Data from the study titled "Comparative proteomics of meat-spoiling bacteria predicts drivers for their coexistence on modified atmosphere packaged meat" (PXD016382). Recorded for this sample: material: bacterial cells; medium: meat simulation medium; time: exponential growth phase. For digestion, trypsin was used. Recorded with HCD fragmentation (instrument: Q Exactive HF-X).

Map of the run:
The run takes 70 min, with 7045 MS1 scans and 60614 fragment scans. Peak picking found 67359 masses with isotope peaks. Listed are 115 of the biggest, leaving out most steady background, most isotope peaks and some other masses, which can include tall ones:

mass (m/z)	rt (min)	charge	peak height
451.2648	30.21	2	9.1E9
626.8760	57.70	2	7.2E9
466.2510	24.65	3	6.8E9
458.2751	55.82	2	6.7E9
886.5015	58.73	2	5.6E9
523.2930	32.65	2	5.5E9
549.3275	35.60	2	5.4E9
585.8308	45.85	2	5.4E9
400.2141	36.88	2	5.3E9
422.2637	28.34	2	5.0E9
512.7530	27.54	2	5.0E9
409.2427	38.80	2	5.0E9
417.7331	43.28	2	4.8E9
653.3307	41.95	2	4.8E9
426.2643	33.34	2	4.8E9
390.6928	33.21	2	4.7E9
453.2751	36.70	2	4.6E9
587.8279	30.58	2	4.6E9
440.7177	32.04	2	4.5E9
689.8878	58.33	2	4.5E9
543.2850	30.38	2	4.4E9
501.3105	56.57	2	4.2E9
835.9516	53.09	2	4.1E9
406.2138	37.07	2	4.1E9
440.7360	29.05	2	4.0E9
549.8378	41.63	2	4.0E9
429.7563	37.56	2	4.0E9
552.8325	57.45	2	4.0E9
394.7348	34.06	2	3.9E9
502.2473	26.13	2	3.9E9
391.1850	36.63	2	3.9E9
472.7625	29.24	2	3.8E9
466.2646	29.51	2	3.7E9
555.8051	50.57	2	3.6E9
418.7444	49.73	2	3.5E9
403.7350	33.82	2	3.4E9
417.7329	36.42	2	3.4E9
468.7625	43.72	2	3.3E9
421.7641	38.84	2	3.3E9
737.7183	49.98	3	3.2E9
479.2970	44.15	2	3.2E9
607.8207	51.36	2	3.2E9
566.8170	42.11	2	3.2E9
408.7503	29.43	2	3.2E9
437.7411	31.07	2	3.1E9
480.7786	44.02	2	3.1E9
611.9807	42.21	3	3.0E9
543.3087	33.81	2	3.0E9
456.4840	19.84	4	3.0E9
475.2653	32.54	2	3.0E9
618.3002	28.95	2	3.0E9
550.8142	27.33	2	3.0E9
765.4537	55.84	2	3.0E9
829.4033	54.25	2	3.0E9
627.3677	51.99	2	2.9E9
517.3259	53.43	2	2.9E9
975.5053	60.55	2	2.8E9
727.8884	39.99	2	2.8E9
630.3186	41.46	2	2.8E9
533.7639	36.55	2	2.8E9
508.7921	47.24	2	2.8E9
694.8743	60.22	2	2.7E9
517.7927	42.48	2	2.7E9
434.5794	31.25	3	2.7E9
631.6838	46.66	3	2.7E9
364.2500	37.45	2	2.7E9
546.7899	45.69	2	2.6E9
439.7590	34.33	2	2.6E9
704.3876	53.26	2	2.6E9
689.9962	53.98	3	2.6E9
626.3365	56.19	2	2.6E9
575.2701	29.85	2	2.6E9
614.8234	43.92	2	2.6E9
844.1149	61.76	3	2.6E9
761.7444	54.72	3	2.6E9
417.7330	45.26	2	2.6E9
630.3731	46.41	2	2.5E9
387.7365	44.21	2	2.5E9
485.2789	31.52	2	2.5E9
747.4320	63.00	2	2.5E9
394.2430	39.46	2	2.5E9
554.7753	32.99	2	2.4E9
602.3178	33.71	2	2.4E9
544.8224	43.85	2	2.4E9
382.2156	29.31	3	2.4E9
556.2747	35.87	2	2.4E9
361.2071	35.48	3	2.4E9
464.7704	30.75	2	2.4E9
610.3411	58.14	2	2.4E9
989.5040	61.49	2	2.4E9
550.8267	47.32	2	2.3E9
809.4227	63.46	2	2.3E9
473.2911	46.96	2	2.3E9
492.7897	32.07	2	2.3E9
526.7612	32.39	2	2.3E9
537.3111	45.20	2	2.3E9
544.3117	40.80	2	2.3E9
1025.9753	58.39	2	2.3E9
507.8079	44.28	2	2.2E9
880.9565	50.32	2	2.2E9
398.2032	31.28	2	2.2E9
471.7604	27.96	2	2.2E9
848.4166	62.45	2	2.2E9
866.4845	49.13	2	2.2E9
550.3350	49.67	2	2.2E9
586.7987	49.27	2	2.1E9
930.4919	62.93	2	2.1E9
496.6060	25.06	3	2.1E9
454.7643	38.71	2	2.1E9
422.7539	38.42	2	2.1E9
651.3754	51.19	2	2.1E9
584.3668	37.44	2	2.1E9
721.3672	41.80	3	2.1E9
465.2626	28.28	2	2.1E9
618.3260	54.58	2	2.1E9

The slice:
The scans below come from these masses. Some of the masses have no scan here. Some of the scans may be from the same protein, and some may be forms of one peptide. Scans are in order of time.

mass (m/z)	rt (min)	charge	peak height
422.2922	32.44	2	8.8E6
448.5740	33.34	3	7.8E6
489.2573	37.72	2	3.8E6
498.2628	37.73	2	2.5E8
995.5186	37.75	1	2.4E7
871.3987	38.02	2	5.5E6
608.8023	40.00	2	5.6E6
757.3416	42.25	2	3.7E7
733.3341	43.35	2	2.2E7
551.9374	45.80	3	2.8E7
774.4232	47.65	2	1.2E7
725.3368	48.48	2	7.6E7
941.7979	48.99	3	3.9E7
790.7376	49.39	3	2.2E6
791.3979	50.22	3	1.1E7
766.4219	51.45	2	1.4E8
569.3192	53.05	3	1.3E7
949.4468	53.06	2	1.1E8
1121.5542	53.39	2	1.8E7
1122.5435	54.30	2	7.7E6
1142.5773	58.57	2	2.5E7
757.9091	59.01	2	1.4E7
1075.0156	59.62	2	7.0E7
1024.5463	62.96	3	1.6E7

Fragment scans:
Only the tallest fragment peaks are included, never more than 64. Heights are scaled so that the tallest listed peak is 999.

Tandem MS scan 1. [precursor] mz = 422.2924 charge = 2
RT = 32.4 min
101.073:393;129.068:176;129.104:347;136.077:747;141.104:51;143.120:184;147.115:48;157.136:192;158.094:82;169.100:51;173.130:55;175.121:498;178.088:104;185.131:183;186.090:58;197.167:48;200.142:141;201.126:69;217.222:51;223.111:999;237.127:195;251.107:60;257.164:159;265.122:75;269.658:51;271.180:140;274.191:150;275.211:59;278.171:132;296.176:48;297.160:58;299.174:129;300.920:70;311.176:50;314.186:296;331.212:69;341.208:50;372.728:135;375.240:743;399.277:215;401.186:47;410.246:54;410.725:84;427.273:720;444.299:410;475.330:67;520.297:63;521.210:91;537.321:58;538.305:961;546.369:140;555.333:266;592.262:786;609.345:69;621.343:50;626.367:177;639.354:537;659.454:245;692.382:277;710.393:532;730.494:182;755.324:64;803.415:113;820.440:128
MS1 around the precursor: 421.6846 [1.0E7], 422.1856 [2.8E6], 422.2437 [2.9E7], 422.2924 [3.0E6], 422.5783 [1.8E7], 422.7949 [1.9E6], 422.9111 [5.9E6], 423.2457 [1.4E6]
Fragment matches:
ion	m/z
y1	147.12
y2	275.21
y4	475.33
y5	546.37
y6	659.45
y7	730.49
b2	185.13
y1-H2O	129.10
a2	157.14
Leading candidate: IAIASIKK
Posterior probability: 90%
Protein: dextransucrase (KIJ07_01180, A0ABS7V231)
Further peaks fit a co-eluting peptide: KGAGIQATYTVR (3+), giving y1 175.12, b3 257.16, y2 274.19, b4 314.19, y3 375.24, b5 427.27, y4 538.31, b6 555.33, b7 626.37, y5 639.35, y6 710.39

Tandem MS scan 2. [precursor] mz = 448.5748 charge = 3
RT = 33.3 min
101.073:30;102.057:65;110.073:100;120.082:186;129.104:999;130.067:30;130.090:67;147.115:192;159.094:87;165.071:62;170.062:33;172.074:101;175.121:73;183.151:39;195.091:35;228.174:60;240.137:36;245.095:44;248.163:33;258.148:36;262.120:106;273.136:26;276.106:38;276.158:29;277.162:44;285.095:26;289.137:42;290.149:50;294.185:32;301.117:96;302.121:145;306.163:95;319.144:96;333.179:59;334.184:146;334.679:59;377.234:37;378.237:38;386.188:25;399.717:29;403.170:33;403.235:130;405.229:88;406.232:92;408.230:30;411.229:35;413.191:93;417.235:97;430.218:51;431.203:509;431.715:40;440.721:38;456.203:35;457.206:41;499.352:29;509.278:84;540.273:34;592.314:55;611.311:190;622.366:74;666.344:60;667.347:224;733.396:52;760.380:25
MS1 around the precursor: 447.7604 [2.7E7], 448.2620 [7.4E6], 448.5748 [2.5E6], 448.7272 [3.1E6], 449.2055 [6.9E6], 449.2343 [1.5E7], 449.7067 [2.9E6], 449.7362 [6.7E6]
Fragment matches:
ion	m/z
y1	175.12
y2	290.15
y3	403.24
b8-NH3(2+)	413.19
Leading candidate: KALADDNNVLDR
Posterior probability: 90%
Protein: Deoxyadenosine kinase / Deoxyguanosine kinase (C122C_0436, A0A9Q3T044)

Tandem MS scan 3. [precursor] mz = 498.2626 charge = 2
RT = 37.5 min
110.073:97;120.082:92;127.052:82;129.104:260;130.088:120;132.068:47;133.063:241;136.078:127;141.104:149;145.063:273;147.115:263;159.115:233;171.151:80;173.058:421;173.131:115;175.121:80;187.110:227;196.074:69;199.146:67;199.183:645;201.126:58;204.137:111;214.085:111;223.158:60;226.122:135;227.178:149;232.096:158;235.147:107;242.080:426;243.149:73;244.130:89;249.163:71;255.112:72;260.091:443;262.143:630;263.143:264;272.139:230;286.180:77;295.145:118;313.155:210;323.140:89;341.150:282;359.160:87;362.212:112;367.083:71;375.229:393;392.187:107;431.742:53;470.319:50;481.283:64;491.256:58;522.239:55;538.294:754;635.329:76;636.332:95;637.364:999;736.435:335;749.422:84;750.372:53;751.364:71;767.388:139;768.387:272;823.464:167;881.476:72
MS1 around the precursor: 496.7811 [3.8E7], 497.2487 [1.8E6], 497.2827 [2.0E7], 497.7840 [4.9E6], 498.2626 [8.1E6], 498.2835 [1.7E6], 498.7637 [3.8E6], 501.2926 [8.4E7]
Fragment matches:
ion	m/z
y1	147.12
y2	262.14
y3	375.23
y4	538.29
y5	637.36
y6	736.44
y7	823.46
b2	173.06
b3	260.09
b4	359.16
y1-H2O	129.10
y1-NH3	130.09
y2-H2O	244.13
y8-H2O(2+)	431.74
b3-H2O	242.08
b4-H2O	341.15
a2	145.06
a3	232.10
internal-SV-CO	159.12
internal-VV-CO	171.15
internal-SV	187.11
internal-VV	199.15
internal-VY-CO	235.15
internal-VY	263.14
internal-SVV	286.18
internal-VVY	362.21
internal-YID	392.19
internal-VYID	491.26
imm(Y)	136.08
Leading candidate: DGSVVYIDK
Posterior probability: 99%
Protein: dextransucrase (KIJ07_01180, A0ABS7V231)

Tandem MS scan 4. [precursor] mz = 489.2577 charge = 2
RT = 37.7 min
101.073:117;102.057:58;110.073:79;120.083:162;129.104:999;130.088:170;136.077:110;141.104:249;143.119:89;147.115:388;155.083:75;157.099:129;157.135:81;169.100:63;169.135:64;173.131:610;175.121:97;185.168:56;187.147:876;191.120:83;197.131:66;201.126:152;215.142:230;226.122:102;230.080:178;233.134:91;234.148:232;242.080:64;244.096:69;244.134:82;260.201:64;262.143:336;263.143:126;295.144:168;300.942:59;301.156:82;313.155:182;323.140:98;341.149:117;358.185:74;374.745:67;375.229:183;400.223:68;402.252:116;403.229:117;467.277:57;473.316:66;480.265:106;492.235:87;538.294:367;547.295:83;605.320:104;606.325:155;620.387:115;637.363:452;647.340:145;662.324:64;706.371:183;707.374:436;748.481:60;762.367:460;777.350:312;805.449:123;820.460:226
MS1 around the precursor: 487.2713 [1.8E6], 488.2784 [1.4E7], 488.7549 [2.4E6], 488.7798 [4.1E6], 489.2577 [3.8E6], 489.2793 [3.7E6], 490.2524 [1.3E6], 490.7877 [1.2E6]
Relative to scan 3, this peptide measures about 18.01 Da lighter. The peaks in common include that scan's y1, y2, y3, y4 and y5. Moved by the same mass: scan 3's b3 to 242.08, b4 to 341.15, y7 to 805.45.
Fragment matches:
ion	m/z
y1	147.12
y2	262.14
y3	375.23
y4	538.29
y5	637.36
y7	805.45
y7(2+)	403.23
b3	242.08
b4	341.15
y1-H2O	129.10
y1-NH3	130.09
y2-H2O	244.13
b4-H2O	323.14
a4	313.16
internal-GS[Dehydrated]V	226.12
imm(Y)	136.08
Leading candidate: DGS[Dehydrated]VVYIDK
Posterior probability: 65%
Alternatives: D[Dehydrated]GSVVYIDK - 20%
The site of the modification is ambiguous.
Protein: dextransucrase (KIJ07_01180, A0ABS7V231)

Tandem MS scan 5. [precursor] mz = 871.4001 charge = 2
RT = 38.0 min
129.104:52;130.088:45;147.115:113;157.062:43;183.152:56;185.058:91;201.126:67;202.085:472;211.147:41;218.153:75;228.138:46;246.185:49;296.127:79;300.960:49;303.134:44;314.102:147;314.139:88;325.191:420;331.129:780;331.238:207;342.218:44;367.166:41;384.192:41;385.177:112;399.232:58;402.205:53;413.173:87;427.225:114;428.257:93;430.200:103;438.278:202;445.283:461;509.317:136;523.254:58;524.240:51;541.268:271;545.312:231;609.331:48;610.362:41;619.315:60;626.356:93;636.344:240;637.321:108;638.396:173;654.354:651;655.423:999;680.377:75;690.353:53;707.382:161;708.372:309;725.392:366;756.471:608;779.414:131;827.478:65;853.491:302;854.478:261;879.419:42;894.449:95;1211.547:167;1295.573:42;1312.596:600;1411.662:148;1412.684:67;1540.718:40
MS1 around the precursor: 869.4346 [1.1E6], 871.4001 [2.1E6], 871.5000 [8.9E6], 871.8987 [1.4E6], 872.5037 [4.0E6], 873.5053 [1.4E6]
Fragment matches:
ion	m/z
y1	147.12
y2	246.19
y5	545.31
y6	708.37
y7	779.41
y8	894.45
y11	1211.55
y12	1312.60
y13	1411.66
y14	1540.72
b2	202.09
b3	331.13
b4	430.20
y1-H2O	129.10
y1-NH3	130.09
y12-NH3	1295.57
b2-NH3	185.06
b3-NH3	314.10
b4-NH3	413.17
a3	303.13
a4	402.21
Leading candidate: SNEVTN[Ammonia-loss]GYDAYGNQVK
Posterior probability: 70%
Protein: dextransucrase (KIJ07_01180, A0ABS7V231), if the peptide is right

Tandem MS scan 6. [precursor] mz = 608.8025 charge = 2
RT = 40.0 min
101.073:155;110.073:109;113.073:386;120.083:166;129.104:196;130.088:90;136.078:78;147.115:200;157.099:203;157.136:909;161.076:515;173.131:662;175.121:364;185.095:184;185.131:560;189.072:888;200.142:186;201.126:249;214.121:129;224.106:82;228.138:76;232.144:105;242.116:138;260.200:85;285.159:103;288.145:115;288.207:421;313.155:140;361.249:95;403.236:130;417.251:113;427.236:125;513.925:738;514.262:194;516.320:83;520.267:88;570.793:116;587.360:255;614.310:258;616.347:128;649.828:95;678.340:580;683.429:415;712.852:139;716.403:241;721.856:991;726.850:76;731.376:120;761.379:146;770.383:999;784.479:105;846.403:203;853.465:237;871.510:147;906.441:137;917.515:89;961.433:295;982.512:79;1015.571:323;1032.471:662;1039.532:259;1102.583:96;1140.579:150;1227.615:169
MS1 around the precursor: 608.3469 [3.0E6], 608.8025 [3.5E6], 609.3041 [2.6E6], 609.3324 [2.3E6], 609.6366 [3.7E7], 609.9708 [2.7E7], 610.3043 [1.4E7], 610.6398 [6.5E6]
Fragment matches:
ion	m/z
y1	175.12
y3	403.24
y5	616.35
y6	731.38
y7	846.40
y8	961.43
y9	1032.47
b2	185.13
a2	157.14
Leading candidate: ALADDN[Deamidated]NVLDR
Posterior probability: 98%
Protein: Deoxyadenosine kinase / Deoxyguanosine kinase (C122C_0436, A0A9Q3T044)

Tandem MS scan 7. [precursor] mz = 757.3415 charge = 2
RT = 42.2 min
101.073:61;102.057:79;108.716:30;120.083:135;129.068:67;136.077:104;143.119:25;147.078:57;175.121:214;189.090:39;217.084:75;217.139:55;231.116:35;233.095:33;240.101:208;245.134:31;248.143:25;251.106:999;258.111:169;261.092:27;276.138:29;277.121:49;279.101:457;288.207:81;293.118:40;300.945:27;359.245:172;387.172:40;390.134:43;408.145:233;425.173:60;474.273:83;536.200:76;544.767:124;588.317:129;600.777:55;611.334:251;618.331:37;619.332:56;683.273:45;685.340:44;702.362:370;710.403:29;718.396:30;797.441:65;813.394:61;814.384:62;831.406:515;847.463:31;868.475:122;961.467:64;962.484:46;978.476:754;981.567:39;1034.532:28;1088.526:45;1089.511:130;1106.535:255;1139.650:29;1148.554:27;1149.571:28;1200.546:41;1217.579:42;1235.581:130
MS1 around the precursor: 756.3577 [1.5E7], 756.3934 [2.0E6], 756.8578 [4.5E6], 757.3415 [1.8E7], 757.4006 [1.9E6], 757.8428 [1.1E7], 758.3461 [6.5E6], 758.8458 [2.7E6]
Fragment matches:
ion	m/z
y1	175.12
y2	288.21
y3	359.25
y4	474.27
y5	588.32
y6	702.36
y7	831.41
y8	978.48
y9	1106.54
y10	1235.58
b2	279.10
b3	408.15
b4	536.20
b5	683.27
y6-NH3	685.34
y7-H2O	813.39
y7-NH3	814.38
y9-H2O	1088.53
y9-NH3	1089.51
y9-H2O(2+)	544.77
y10-H2O	1217.58
b2-H2O	261.09
b3-H2O	390.13
a2	251.11
internal-EQ-H2O	240.10
internal-QF-CO	248.14
internal-EQ	258.11
internal-QF	276.14
internal-FE	277.12
internal-YE	293.12
imm(Q)	101.07
imm(E)	102.06
imm(F)	120.08
imm(Y)	136.08
Leading candidate: DYEQFENNDALR
Posterior probability: 99%
Protein: Deoxyadenosine kinase / Deoxyguanosine kinase (C122C_0436, A0A9Q3T044)
Further peaks fit a co-eluting peptide: MLEGTIASVPPQGGR (2+), giving b2 245.13, y6 611.33, y7 710.40, y8 797.44, y9 868.48, y10 981.57

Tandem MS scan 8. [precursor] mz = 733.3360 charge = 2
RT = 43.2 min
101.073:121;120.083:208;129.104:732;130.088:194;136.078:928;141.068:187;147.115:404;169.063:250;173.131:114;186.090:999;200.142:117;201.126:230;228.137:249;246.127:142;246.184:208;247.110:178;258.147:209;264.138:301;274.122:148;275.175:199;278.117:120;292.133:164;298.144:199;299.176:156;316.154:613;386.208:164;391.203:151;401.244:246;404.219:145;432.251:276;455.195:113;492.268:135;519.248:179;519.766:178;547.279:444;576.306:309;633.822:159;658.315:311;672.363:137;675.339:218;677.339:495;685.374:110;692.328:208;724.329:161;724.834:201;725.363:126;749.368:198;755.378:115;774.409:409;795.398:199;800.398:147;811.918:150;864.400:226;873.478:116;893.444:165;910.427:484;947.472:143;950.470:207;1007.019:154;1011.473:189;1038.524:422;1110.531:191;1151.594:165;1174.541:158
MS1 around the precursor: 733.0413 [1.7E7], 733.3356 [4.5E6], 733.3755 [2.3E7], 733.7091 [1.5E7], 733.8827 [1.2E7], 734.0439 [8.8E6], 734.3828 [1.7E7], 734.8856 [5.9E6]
Fragment matches:
ion	m/z
y4	492.27
y6	749.37
y7	864.40
y8	1011.47
y9	1174.54
b2	292.13
b3	455.20
y6-CH4SO	685.37
y7-CH4SO	800.40
y8-CH4SO	947.47
y9-CH4SO	1110.53
b2-H2O	274.12
a1	101.07
a2	264.14
parent-H2O(2+)	724.33
imm(F)	120.08
imm(Y)	136.08
parent-H2O(2+)+i	724.83
Leading candidate: QYYFDEQGLM[Oxidation]R
Posterior probability: 99%
Protein: dextransucrase (KIJ07_01180, A0ABS7V231)
Further peaks fit a co-eluting peptide: ISDIKDYLDEQK (2+), giving y1 147.12, b2 201.13, y2 275.18, b3 316.15, y3 404.22, y4 519.25, b6 672.36, y6 795.40, y7 910.43, y8 1038.52

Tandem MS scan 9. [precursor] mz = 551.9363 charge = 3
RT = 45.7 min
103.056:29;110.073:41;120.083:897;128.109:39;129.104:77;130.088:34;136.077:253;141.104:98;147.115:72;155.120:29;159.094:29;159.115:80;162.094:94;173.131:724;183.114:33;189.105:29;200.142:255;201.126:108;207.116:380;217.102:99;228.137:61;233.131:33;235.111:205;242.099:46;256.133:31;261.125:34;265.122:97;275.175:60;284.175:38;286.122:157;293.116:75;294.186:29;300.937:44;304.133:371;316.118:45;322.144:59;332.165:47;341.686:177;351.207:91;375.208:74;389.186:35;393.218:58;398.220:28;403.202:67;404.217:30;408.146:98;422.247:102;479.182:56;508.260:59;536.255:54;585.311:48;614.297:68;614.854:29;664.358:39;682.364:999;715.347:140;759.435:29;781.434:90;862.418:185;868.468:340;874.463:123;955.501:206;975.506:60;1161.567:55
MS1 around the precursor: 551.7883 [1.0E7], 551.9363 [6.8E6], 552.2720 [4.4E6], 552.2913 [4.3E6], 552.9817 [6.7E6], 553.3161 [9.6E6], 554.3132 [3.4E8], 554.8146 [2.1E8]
Fragment matches:
ion	m/z
y1	147.12
y2	284.18
y3	398.22
y5	614.30
y6	715.35
y7	862.42
y8	975.51
y10	1161.57
b2	201.13
y1-H2O	129.10
y1-NH3	130.09
b2-H2O	183.11
a2	173.13
internal-EDA	316.12
internal-YED	408.15
internal-YEDA	479.18
imm(H)	110.07
imm(F)	120.08
imm(Y)	136.08
Leading candidate: SIYEDALFTSENHK
Posterior probability: 99%
Protein: Deoxyadenosine kinase / Deoxyguanosine kinase (C122C_0436, A0A9Q3T044)
Further peaks fit a co-eluting peptide: FSSVPYAGFK (2+), giving b2 235.11, y2 294.19, b3 322.14, y3 351.21, y4 422.25, y5 585.31, y6 682.36, y7 781.43, y8 868.47, y9 955.50

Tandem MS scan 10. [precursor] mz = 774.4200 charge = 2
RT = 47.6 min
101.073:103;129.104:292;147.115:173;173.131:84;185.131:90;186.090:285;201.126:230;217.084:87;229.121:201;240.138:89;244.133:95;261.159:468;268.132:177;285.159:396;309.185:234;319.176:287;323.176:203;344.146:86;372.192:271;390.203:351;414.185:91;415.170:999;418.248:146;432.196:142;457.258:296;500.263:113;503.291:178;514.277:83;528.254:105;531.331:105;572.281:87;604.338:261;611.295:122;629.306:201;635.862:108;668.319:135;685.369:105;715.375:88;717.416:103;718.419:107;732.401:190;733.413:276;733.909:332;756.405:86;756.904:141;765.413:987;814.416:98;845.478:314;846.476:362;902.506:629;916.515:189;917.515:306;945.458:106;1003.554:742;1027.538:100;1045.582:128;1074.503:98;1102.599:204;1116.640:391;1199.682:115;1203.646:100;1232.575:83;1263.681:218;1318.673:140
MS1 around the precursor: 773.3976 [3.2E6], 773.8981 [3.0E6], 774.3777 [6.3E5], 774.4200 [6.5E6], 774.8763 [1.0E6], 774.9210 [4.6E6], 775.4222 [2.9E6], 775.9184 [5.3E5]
Fragment matches:
ion	m/z
y1	147.12
y2	261.16
y3	390.20
y4	503.29
y5	604.34
y6	732.40
y7	845.48
y8	902.51
y9	1003.55
y10	1116.64
y11	1263.68
b2	186.09
b3	285.16
b4	432.20
y1-H2O	129.10
y2-NH3	244.13
y3-H2O	372.19
y6-NH3	715.38
y11-CH4SO	1199.68
b3-NH3	268.13
b4-H2O	414.19
b4-NH3	415.17
b5-NH3	528.25
b6-NH3	629.31
b10-H2O	1027.54
a1	101.07
parent-H2O(2+)	765.41
Leading candidate: QGVM[Oxidation]LTGLQTIENK
Posterior probability: 99%
Protein: dextransucrase (KIJ07_01180, A0ABS7V231)
Further peaks fit a co-eluting peptide: LAMSAEMEIDPQGR (2+), giving b2 185.13, y4 457.26, y6 685.37, y7 814.42, y8 945.46, y9 1074.50, y11 1232.58

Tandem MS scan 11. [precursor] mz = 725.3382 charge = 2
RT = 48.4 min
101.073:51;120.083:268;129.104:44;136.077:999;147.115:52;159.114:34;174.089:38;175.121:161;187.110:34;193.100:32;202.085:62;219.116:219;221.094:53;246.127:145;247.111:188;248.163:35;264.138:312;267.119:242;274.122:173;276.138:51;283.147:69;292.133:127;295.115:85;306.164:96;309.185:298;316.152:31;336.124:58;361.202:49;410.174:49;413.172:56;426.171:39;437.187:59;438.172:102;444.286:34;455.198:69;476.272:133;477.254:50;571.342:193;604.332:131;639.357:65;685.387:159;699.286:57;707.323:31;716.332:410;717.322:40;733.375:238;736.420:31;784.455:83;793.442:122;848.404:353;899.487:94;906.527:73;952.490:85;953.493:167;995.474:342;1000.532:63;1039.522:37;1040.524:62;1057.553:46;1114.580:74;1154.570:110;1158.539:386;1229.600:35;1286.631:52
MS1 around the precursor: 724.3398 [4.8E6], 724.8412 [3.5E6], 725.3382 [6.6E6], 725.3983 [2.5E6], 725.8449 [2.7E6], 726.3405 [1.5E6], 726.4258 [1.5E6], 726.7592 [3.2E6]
Relative to scan 8, the neutral mass is about 16.00 Da lighter. Recurring here: scan 8's b2 and b3. Shifted by that mass: that scan's y4 to 476.27, y6 to 733.38, y7 to 848.40, y8 to 995.47, y9 to 1158.54.
Fragment matches:
ion	m/z
y1	175.12
y2	306.16
y4	476.27
y5	604.33
y6	733.38
y7	848.40
y8	995.47
y9	1158.54
b2	292.13
b3	455.20
b2-H2O	274.12
b3-H2O	437.19
b3-NH3	438.17
b5-H2O	699.29
a1	101.07
a2	264.14
parent-H2O(2+)	716.33
internal-YFD	426.17
imm(F)	120.08
imm(Y)	136.08
Leading candidate: QYYFDEQGLMR
Posterior probability: 99%
Protein: dextransucrase (KIJ07_01180, A0ABS7V231)
Further peaks fit a co-eluting peptide: YGDGGTDVNPLWR (2+), giving b2 221.09, b3 336.12, y2 361.20, y4 571.34, y5 685.39, y6 784.46, y7 899.49, y8 1000.53, y9 1057.55, y10 1114.58, y11 1229.60, y12 1286.63

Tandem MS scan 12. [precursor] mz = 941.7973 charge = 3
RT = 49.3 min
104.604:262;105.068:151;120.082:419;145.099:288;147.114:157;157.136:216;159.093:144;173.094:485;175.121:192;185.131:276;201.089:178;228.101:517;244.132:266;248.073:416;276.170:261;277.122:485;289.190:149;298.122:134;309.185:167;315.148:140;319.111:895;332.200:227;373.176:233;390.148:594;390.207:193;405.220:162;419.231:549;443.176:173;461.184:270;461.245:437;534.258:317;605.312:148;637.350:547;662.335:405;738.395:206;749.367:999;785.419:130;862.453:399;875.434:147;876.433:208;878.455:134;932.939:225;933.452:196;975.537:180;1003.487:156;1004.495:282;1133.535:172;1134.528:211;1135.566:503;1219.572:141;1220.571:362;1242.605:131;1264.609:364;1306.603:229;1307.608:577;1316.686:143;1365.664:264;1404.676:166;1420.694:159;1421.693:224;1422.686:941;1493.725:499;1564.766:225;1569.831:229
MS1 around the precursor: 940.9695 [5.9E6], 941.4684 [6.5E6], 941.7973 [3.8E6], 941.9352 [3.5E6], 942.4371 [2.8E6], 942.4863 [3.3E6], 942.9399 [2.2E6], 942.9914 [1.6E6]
Fragment matches:
ion	m/z
y1	147.11
y3	289.19
y3(2+)	145.10
y6	637.35
y7	738.40
y11	1242.61
b2	173.09
b3	244.13
b4	373.18
y20-NH3(2+)	1135.57
b11-H2O	1220.57
imm(F)	120.08
Leading candidate: TAAEYQFEQGLTIQNDQFTPHNAAK as its M+1 isotope
Posterior probability: 80%
Alternatives: TAAEYQFEQGLTIQ[Deamidated]NDQFTPHNAAK - 5%
A deamidated peptide is hard to tell from a heavier isotope of the unmodified one.
Protein: dextransucrase (KIJ07_01180, A0ABS7V231)

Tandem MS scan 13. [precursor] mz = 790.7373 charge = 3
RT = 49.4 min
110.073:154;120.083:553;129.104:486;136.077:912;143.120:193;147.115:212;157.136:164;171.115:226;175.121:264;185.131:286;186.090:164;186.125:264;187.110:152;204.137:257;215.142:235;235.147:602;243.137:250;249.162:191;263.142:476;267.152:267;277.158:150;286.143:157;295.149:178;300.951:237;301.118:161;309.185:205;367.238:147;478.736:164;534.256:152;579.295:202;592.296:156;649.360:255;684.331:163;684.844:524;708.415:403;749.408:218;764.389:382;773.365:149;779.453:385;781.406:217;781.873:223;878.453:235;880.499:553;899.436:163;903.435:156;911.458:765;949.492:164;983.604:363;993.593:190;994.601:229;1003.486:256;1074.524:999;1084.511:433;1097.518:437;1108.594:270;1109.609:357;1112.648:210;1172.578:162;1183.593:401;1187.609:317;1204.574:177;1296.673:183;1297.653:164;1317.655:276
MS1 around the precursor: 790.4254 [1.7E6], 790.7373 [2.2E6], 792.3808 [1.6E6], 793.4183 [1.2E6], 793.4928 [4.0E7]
Fragment matches:
ion	m/z
y1	147.12
y2	204.14
y7	649.36
y8	764.39
y9	911.46
y10	1074.52
y11	1187.61
b8	899.44
b9(2+)	478.74
b10	1084.51
b11	1183.59
b11(2+)	592.30
b12	1296.67
y1-H2O	129.10
y2-H2O	186.13
y2-NH3	187.11
imm(F)	120.08
imm(Y)	136.08
Leading candidate: KSYTGTFNGQVIYFDSTTGVGK
Posterior probability: 90%
Protein: dextransucrase (KIJ07_01180, A0ABS7V231)
Further peaks fit a co-eluting peptide: VADGQDLTAGSIIYR (2+), giving b2 171.12, y1 175.12, b3 286.14, y6 708.42, y7 779.45, y8 880.50

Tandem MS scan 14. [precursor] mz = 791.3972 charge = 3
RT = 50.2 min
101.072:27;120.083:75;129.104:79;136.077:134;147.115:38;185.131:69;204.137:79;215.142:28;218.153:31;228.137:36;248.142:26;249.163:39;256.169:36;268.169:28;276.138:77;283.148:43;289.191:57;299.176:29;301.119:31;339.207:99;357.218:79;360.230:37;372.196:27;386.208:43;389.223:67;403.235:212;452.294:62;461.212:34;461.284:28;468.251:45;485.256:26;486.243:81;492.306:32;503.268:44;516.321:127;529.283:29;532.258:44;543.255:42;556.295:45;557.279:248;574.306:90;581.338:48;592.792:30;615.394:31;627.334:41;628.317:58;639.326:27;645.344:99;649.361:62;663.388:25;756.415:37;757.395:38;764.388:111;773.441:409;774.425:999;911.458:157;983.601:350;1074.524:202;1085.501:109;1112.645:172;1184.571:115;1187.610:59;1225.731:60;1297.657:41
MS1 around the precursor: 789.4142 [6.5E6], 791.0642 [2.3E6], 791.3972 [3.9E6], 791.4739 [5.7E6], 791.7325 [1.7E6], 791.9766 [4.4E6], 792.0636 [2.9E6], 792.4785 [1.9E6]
Fragment matches:
ion	m/z
y1	147.12
y2	204.14
y4	360.23
y7	649.36
y8	764.39
y9	911.46
y10	1074.52
y11	1187.61
b10	1085.50
b10(2+)	543.26
b11	1184.57
b11(2+)	592.79
b12	1297.66
y1-H2O	129.10
internal-N[Deamidated]GQ	301.12
imm(Q)	101.07
imm(F)	120.08
imm(Y)	136.08
Leading candidate: KSYTGTFN[Deamidated]GQVIYFDSTTGVGK as its M+1 isotope
Posterior probability: 85%
Protein: dextransucrase (KIJ07_01180, A0ABS7V231)

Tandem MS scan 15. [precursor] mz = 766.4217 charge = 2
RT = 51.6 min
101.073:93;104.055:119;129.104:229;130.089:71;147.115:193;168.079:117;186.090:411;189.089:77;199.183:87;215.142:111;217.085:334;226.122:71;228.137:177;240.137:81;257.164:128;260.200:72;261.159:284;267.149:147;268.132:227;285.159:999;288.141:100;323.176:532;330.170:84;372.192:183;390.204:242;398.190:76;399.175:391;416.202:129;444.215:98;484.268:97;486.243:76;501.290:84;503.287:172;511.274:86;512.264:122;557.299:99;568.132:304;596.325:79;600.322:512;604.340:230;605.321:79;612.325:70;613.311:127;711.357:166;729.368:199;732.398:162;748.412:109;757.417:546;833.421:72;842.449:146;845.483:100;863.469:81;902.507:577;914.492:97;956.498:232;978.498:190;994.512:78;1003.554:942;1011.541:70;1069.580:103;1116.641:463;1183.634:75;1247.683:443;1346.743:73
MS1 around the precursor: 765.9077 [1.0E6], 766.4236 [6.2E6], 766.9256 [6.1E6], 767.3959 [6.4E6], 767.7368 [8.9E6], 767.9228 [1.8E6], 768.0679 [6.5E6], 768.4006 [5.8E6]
Against scan 10, this peptide measures about 16.00 Da lighter. The peaks in common include that scan's y3, y4, y5, y6, y7, y8, y9 and y10. Moved by the same mass: that scan's b4 to 416.20, y11 to 1247.68.
Fragment matches:
ion	m/z
y1	147.12
y2	261.16
y3	390.20
y4	503.29
y5	604.34
y6	732.40
y7	845.48
y8	902.51
y9	1003.55
y10	1116.64
y11	1247.68
y12	1346.74
b2	186.09
b3	285.16
b4	416.20
y1-H2O	129.10
y1-NH3	130.09
y3-H2O	372.19
b2-H2O	168.08
b3-H2O	267.15
b3-NH3	268.13
b4-H2O	398.19
b4-NH3	399.18
b5-H2O	511.27
b5-NH3	512.26
b6-H2O	612.33
b6-NH3	613.31
b10-H2O	1011.54
a1	101.07
a3	257.16
parent-H2O(2+)	757.42
internal-LT	215.14
internal-GVM	288.14
imm(M)	104.06
Leading candidate: QGVMLTGLQTIENK
Posterior probability: 99%
Protein: dextransucrase (KIJ07_01180, A0ABS7V231)

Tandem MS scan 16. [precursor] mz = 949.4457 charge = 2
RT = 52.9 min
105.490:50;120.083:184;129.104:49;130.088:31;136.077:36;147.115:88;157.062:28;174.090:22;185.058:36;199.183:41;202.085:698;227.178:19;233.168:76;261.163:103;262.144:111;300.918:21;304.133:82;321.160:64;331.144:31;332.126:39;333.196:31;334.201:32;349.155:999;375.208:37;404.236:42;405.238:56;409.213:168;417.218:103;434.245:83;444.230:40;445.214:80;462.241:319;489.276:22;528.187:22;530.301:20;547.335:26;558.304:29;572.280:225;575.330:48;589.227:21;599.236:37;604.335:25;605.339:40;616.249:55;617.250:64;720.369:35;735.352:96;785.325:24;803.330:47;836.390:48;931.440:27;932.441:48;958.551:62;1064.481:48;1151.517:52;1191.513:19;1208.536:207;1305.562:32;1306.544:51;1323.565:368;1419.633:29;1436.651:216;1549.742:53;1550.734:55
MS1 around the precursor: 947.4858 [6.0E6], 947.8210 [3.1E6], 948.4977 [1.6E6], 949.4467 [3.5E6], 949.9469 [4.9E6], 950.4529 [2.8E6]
Fragment matches:
ion	m/z
y1	147.12
y2	262.14
y3	409.21
y4	572.28
y6	836.39
y8	1064.48
y9	1151.52
y10	1208.54
y11	1323.57
y12	1436.65
y13	1549.74
b2	202.09
b3	349.16
b4	462.24
b5	575.33
y1-H2O	129.10
y1-NH3	130.09
y10-NH3	1191.51
y11-H2O	1305.56
y11-NH3	1306.54
y12-NH3	1419.63
b2-NH3	185.06
b3-H2O	331.14
b3-NH3	332.13
b4-H2O	444.23
b4-NH3	445.21
b5-NH3	558.30
a2	174.09
a3	321.16
a4	434.25
internal-LI-CO	199.18
internal-LI	227.18
internal-FL-CO	233.17
internal-FL	261.16
internal-NFL	375.21
internal-FLID	489.28
imm(F)	120.08
imm(Y)	136.08
y13+i	1550.73
Leading candidate: SNFLIDGSNNTYYFDK
Posterior probability: 99%
Protein: dextransucrase (KIJ07_01180, A0ABS7V231)

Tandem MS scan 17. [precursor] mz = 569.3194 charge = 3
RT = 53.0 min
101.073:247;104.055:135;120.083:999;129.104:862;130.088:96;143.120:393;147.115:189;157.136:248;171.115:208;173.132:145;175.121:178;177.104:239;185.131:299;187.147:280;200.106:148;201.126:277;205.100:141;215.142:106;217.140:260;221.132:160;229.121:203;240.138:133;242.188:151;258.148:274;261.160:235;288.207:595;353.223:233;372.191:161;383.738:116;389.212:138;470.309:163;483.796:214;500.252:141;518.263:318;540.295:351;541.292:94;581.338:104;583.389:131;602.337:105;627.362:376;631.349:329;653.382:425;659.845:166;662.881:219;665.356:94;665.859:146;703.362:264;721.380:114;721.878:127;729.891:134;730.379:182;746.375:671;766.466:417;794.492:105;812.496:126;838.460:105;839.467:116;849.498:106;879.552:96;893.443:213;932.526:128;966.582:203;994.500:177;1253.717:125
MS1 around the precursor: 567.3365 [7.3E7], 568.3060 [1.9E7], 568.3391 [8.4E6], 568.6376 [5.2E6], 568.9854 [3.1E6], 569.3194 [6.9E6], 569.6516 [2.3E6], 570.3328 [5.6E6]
Fragment matches:
ion	m/z
y1	147.12
y2	261.16
y3	389.21
y4	518.26
y5	631.35
y6	746.38
y7	893.44
y8	994.50
b2	242.19
b4	470.31
b5	583.39
b7	812.50
y1-H2O	129.10
y1-NH3	130.09
y3-NH3	372.19
y4-H2O	500.25
b7-H2O	794.49
imm(Q)	101.07
imm(F)	120.08
Leading candidate: IKIDLQTFDLEQNK as its M+1 isotope
Posterior probability: 99%
Protein: Deoxyadenosine kinase / Deoxyguanosine kinase (C122C_0436, A0A9Q3T044)

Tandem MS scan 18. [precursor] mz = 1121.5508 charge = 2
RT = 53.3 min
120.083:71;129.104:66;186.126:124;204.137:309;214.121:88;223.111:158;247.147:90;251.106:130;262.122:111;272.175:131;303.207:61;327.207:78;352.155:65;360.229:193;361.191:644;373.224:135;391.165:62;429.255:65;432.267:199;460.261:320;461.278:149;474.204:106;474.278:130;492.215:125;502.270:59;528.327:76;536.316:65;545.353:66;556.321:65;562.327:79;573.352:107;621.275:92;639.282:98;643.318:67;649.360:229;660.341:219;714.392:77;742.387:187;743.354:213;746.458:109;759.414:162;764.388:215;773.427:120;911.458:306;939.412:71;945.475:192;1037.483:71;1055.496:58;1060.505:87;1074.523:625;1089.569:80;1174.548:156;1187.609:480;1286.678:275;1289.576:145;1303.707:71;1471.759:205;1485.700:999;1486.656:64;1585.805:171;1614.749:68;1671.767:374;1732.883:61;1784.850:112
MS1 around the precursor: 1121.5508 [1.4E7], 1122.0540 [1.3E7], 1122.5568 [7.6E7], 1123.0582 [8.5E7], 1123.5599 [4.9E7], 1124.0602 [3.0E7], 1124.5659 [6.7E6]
Against scan 13, this peptide measures about 128.10 Da lighter. The peaks in common include that scan's y2, y7, y8, y9, y10 and y11. Shifted by that mass: scan 13's b11 to 1055.50 (b10 here).
Fragment matches:
ion	m/z
y2	204.14
y3	303.21
y4	360.23
y5	461.28
y6	562.33
y7	649.36
y8	764.39
y9	911.46
y10	1074.52
y11	1187.61
y12	1286.68
y14	1471.76
y15	1585.81
y16	1732.88
b2	251.11
b3	352.16
b10	1055.50
y1-H2O	129.10
y2-H2O	186.13
b4-H2O	391.17
b5-H2O	492.22
b6-H2O	639.28
b10-H2O	1037.48
a2	223.11
internal-GVG	214.12
imm(F)	120.08
Leading candidate: SYTGTFNGQVIYFDSTTGVGK
Posterior probability: 99%
Protein: dextransucrase (KIJ07_01180, A0ABS7V231)
Further peaks fit a co-eluting peptide: VFNVLGEPVDNNGDISAETPR (2+), giving b2 247.15, y2 272.18, b3 361.19, y3 373.22, b4 460.26, y4 502.27, y6 660.34, b7 759.41, y7 773.43, y9 945.48

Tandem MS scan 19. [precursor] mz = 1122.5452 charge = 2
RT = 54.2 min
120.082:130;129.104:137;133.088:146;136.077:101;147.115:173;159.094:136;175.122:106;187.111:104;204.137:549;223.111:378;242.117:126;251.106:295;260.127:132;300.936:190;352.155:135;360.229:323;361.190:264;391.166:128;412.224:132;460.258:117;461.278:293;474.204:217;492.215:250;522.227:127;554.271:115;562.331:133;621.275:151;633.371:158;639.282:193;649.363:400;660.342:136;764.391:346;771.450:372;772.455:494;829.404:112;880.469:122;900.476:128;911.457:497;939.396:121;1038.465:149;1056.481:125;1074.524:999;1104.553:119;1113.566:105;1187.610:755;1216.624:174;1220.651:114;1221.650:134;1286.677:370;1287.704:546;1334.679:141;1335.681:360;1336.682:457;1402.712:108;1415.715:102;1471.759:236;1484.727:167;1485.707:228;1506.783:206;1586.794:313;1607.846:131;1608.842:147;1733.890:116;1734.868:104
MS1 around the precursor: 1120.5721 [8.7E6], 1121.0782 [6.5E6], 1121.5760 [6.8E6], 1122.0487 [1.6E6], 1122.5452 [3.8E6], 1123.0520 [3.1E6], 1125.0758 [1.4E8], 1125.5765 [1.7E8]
Fragment matches:
ion	m/z
y1	147.12
y2	204.14
y4	360.23
y5	461.28
y6	562.33
y7	649.36
y8	764.39
y9	911.46
y10	1074.52
y11	1187.61
y12	1286.68
y14	1471.76
y15	1586.79
b2	251.11
b3	352.16
b10	1056.48
y1-H2O	129.10
y2-NH3	187.11
b4-H2O	391.17
b5-H2O	492.22
b6-H2O	639.28
b9-H2O	939.40
b10-H2O	1038.47
a2	223.11
internal-TGT-H2O	242.12
internal-TGT	260.13
imm(F)	120.08
imm(Y)	136.08
Leading candidate: SYTGTFN[Deamidated]GQVIYFDSTTGVGK as its M+1 isotope
Posterior probability: 90%
Protein: dextransucrase (KIJ07_01180, A0ABS7V231)

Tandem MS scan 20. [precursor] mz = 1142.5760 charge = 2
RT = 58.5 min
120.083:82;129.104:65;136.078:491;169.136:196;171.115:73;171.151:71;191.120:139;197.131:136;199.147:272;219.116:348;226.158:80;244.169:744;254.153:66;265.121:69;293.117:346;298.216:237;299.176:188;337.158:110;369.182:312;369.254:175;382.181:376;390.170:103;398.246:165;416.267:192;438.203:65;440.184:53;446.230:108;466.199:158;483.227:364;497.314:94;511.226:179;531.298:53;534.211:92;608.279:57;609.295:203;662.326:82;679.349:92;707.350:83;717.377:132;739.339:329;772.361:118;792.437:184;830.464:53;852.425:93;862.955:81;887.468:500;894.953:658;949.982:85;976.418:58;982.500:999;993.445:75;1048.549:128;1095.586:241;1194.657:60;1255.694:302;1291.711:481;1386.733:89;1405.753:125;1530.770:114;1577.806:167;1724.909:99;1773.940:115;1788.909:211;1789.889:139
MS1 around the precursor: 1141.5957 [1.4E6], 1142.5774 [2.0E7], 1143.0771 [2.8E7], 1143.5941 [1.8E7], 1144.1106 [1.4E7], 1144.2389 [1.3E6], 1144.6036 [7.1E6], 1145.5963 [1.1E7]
Fragment matches:
ion	m/z
y2	244.17
y4	446.23
y5	609.30
y6	772.36
y8	982.50
y9	1095.59
y10	1194.66
y11	1291.71
y12	1405.75
y14	1577.81
y16	1773.94
y16(2+)	887.47
b2	219.12
b3	382.18
b4	511.23
b5	608.28
b6	707.35
b9	993.45
y1-H2O	129.10
y2-H2O	226.16
b9-NH3	976.42
a2	191.12
a4	483.23
a6	679.35
internal-PV-CO	169.14
internal-PV	197.13
internal-PVG	254.15
internal-YE-CO	265.12
internal-YE	293.12
internal-PVGD	369.18
internal-YEP	390.17
internal-FYE	440.18
internal-PLYYSD	739.34
imm(F)	120.08
imm(Y)	136.08
Leading candidate: AFYEPVGDNPVLPLYYSDPK
Posterior probability: 99%
Protein: Deoxyadenosine kinase / Deoxyguanosine kinase (C122C_0436, A0A9Q3T044)
Further peaks fit a co-eluting peptide: VVVAQPGTM[Oxidation]MPSGALIWDGALR (2+), giving b2 199.15, b3 298.22, b4 369.25, y4 416.27, b5 497.31, y5 531.30, y6 717.38, y7 830.46, y12 1255.69, y13 1386.73, y17 1788.91

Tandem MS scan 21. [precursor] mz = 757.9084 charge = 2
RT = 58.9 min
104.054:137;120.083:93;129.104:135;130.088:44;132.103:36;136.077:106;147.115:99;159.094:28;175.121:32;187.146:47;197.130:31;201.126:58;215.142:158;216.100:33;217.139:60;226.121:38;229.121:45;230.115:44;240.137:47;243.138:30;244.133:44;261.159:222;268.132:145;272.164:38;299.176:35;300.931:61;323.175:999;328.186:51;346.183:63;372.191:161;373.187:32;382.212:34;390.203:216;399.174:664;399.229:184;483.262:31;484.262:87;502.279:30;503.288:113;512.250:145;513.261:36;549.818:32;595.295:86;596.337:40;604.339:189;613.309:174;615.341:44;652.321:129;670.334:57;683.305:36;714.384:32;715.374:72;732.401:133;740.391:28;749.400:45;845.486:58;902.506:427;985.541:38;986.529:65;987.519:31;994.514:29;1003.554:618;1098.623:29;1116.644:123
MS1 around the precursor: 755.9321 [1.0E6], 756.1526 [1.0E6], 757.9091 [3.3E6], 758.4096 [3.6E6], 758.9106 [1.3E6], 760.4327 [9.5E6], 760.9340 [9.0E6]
Relative to scan 15, the neutral mass is about 17.03 Da lighter. The peaks in common include that scan's y3, y4, y5, y6, y7, y8, y9 and y10. Shifted by that mass: that scan's b3 to 268.13, b4 to 399.17.
Fragment matches:
ion	m/z
y1	147.12
y2	261.16
y3	390.20
y4	503.29
y5	604.34
y6	732.40
y7	845.49
y8	902.51
y9	1003.55
y9(2+)	502.28
y10	1116.64
b3	268.13
b4	399.17
b6	613.31
b7	670.33
y1-H2O	129.10
y1-NH3	130.09
y2-NH3	244.13
y3-H2O	372.19
y6-H2O	714.38
y6-NH3	715.37
y9-H2O	985.54
y9-NH3	986.53
y10-H2O	1098.62
y10-H2O(2+)	549.82
y11-H2O(2+)	615.34
b6-H2O	595.30
b7-H2O	652.32
b10-H2O	994.51
a3	240.14
parent-NH3(2+)	749.40
internal-LT-CO	187.15
internal-LT-H2O	197.13
internal-LT	215.14
internal-QT	230.12
internal-IE	243.14
internal-LTG	272.16
internal-GLQ	299.18
internal-MLT	346.18
imm(M)	104.05
Leading candidate: [Gln->pyro-Glu]-QGVMLTGLQTIENK
Posterior probability: 99%
Protein: dextransucrase (KIJ07_01180, A0ABS7V231)

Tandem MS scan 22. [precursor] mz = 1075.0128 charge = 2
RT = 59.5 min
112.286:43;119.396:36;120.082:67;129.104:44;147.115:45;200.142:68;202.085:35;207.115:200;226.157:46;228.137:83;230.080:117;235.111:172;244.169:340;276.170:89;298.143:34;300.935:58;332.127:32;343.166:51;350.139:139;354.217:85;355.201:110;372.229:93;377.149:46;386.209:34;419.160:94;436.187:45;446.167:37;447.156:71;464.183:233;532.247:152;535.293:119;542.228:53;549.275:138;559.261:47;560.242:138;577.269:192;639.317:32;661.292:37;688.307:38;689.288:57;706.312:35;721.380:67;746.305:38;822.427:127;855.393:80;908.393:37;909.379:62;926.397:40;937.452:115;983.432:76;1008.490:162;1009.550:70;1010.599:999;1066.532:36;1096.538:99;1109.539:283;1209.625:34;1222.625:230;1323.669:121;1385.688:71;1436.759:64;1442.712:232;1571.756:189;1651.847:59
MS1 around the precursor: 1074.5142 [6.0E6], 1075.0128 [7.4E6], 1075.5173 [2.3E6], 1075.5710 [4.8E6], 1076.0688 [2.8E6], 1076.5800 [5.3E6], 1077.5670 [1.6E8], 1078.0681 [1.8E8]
Fragment matches:
ion	m/z
y1	147.12
y2	244.17
y3	372.23
y4	535.29
y5	721.38
y6	822.43
y7	937.45
y8	1008.49
y9	1109.54
y10	1222.63
y11	1385.69
y12	1442.71
y13	1571.76
b2	235.11
b3	350.14
b4	464.18
b5	577.27
b6	706.31
b8	926.40
y1-H2O	129.10
y2-H2O	226.16
y3-H2O	354.22
y3-NH3	355.20
b3-H2O	332.13
b4-NH3	447.16
b5-H2O	559.26
b5-NH3	560.24
b6-H2O	688.31
b6-NH3	689.29
b7-NH3	746.31
b8-H2O	908.39
b8-NH3	909.38
a2	207.12
a4	436.19
a5	549.28
internal-NI-CO	200.14
internal-DN-CO	202.09
internal-NI	228.14
internal-DN	230.08
internal-DNI	343.17
internal-FDN	377.15
imm(F)	120.08
Leading candidate: SFDNIEGYLTADTWYQPK as its M+1 isotope
Posterior probability: 99%
Protein: dextransucrase (KIJ07_01180, A0ABS7V231)

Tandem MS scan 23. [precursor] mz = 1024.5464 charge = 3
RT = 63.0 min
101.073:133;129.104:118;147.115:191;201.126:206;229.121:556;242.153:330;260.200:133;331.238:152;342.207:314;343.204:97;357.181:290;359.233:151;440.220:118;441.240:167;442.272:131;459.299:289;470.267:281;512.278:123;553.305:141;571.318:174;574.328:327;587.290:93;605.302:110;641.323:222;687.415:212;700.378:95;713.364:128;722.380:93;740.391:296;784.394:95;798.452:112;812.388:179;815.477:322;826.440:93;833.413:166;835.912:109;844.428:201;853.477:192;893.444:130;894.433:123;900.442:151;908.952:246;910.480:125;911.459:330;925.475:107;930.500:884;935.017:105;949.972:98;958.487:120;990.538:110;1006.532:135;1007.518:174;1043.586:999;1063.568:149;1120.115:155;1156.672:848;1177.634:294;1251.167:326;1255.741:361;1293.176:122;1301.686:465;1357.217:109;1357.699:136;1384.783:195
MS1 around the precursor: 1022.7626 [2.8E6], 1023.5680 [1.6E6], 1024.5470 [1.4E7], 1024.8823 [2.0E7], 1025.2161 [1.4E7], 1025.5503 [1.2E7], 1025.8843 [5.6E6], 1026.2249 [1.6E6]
Fragment matches:
ion	m/z
y1	147.12
y2	260.20
y3	331.24
y4	459.30
y5	574.33
y6	687.42
y7	815.48
y8	930.50
y9	1043.59
y10	1156.67
y11	1255.74
y12	1384.78
y16(2+)	935.02
y18(2+)	1063.57
y19(2+)	1120.12
y20(2+)	1177.63
y21(2+)	1251.17
y22(2+)	1301.69
b2	229.12
b3	342.21
b4	470.27
b5	571.32
b7	833.41
b14(2+)	844.43
b15(2+)	908.95
b16(2+)	958.49
y1-H2O	129.10
y4-NH3	442.27
y7-NH3	798.45
y17-NH3(2+)	990.54
y22-NH3(2+)	1293.18
y23-NH3(2+)	1357.22
b5-H2O	553.31
b6-H2O	700.38
b14-NH3(2+)	835.91
b15-NH3(2+)	900.44
b16-NH3(2+)	949.97
a2	201.13
internal-LQ	242.15
internal-LQT	343.20
internal-DLQ	357.18
imm(Q)	101.07
Leading candidate: IDLQTFDLEQNKNQEVILDQIDQALK
Posterior probability: 99%
Protein: Deoxyadenosine kinase / Deoxyguanosine kinase (C122C_0436, A0A9Q3T044)

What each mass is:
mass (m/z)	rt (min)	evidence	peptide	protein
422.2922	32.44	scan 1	IAIASIKK	dextransucrase (A0ABS7V231)
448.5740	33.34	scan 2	KALADDNNVLDR	Deoxyadenosine kinase / Deoxyguanosine kinase (A0A9Q3T044)
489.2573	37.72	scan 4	DGS[Dehydrated]VVYIDK (site uncertain)	dextransucrase (A0ABS7V231)
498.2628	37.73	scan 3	DGSVVYIDK	dextransucrase (A0ABS7V231)
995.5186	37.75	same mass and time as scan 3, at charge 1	DGSVVYIDK	dextransucrase (A0ABS7V231)
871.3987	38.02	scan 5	SNEVTN[Ammonia-loss]GYDAYGNQVK (uncertain)	dextransucrase (A0ABS7V231), if the peptide is right
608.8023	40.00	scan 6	ALADDN[Deamidated]NVLDR	Deoxyadenosine kinase / Deoxyguanosine kinase (A0A9Q3T044)
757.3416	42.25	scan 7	DYEQFENNDALR	Deoxyadenosine kinase / Deoxyguanosine kinase (A0A9Q3T044)
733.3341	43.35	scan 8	QYYFDEQGLM[Oxidation]R	dextransucrase (A0ABS7V231)
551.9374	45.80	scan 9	SIYEDALFTSENHK	Deoxyadenosine kinase / Deoxyguanosine kinase (A0A9Q3T044)
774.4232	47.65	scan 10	QGVM[Oxidation]LTGLQTIENK	dextransucrase (A0ABS7V231)
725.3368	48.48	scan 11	QYYFDEQGLMR	dextransucrase (A0ABS7V231)
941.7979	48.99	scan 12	TAAEYQFEQGLTIQNDQFTPHNAAK as its M+1 isotope (uncertain)	dextransucrase (A0ABS7V231)
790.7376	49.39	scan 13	KSYTGTFNGQVIYFDSTTGVGK	dextransucrase (A0ABS7V231)
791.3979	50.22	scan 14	KSYTGTFN[Deamidated]GQVIYFDSTTGVGK as its M+1 isotope	dextransucrase (A0ABS7V231)
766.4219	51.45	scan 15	QGVMLTGLQTIENK	dextransucrase (A0ABS7V231)
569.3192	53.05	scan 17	IKIDLQTFDLEQNK as its M+1 isotope	Deoxyadenosine kinase / Deoxyguanosine kinase (A0A9Q3T044)
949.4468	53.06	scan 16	SNFLIDGSNNTYYFDK	dextransucrase (A0ABS7V231)
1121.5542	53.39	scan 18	SYTGTFNGQVIYFDSTTGVGK	dextransucrase (A0ABS7V231)
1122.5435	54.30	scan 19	SYTGTFN[Deamidated]GQVIYFDSTTGVGK as its M+1 isotope	dextransucrase (A0ABS7V231)
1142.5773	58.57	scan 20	AFYEPVGDNPVLPLYYSDPK	Deoxyadenosine kinase / Deoxyguanosine kinase (A0A9Q3T044)
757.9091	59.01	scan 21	[Gln->pyro-Glu]-QGVMLTGLQTIENK	dextransucrase (A0ABS7V231)
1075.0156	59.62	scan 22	SFDNIEGYLTADTWYQPK as its M+1 isotope	dextransucrase (A0ABS7V231)
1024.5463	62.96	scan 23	IDLQTFDLEQNKNQEVILDQIDQALK	Deoxyadenosine kinase / Deoxyguanosine kinase (A0A9Q3T044)

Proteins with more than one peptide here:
- Scans 1, 3, 4, 8, 10, 11, 12, 13, 14, 15, 16, 18, 19, 21 and 22: 9 peptides of dextransucrase (KIJ07_01180, A0ABS7V231). These scans cover residues 62-69, 136-144, 214-301 and 307-324 of its 1870 residues. Scan 5 may belong here too.
- Scans 2, 6, 7, 9, 17, 20 and 23: 7 peptides of Deoxyadenosine kinase / Deoxyguanosine kinase (C122C_0436, A0A9Q3T044). These scans cover residues 28-47, 67-92, 146-157 and 180-207 of its 210 residues.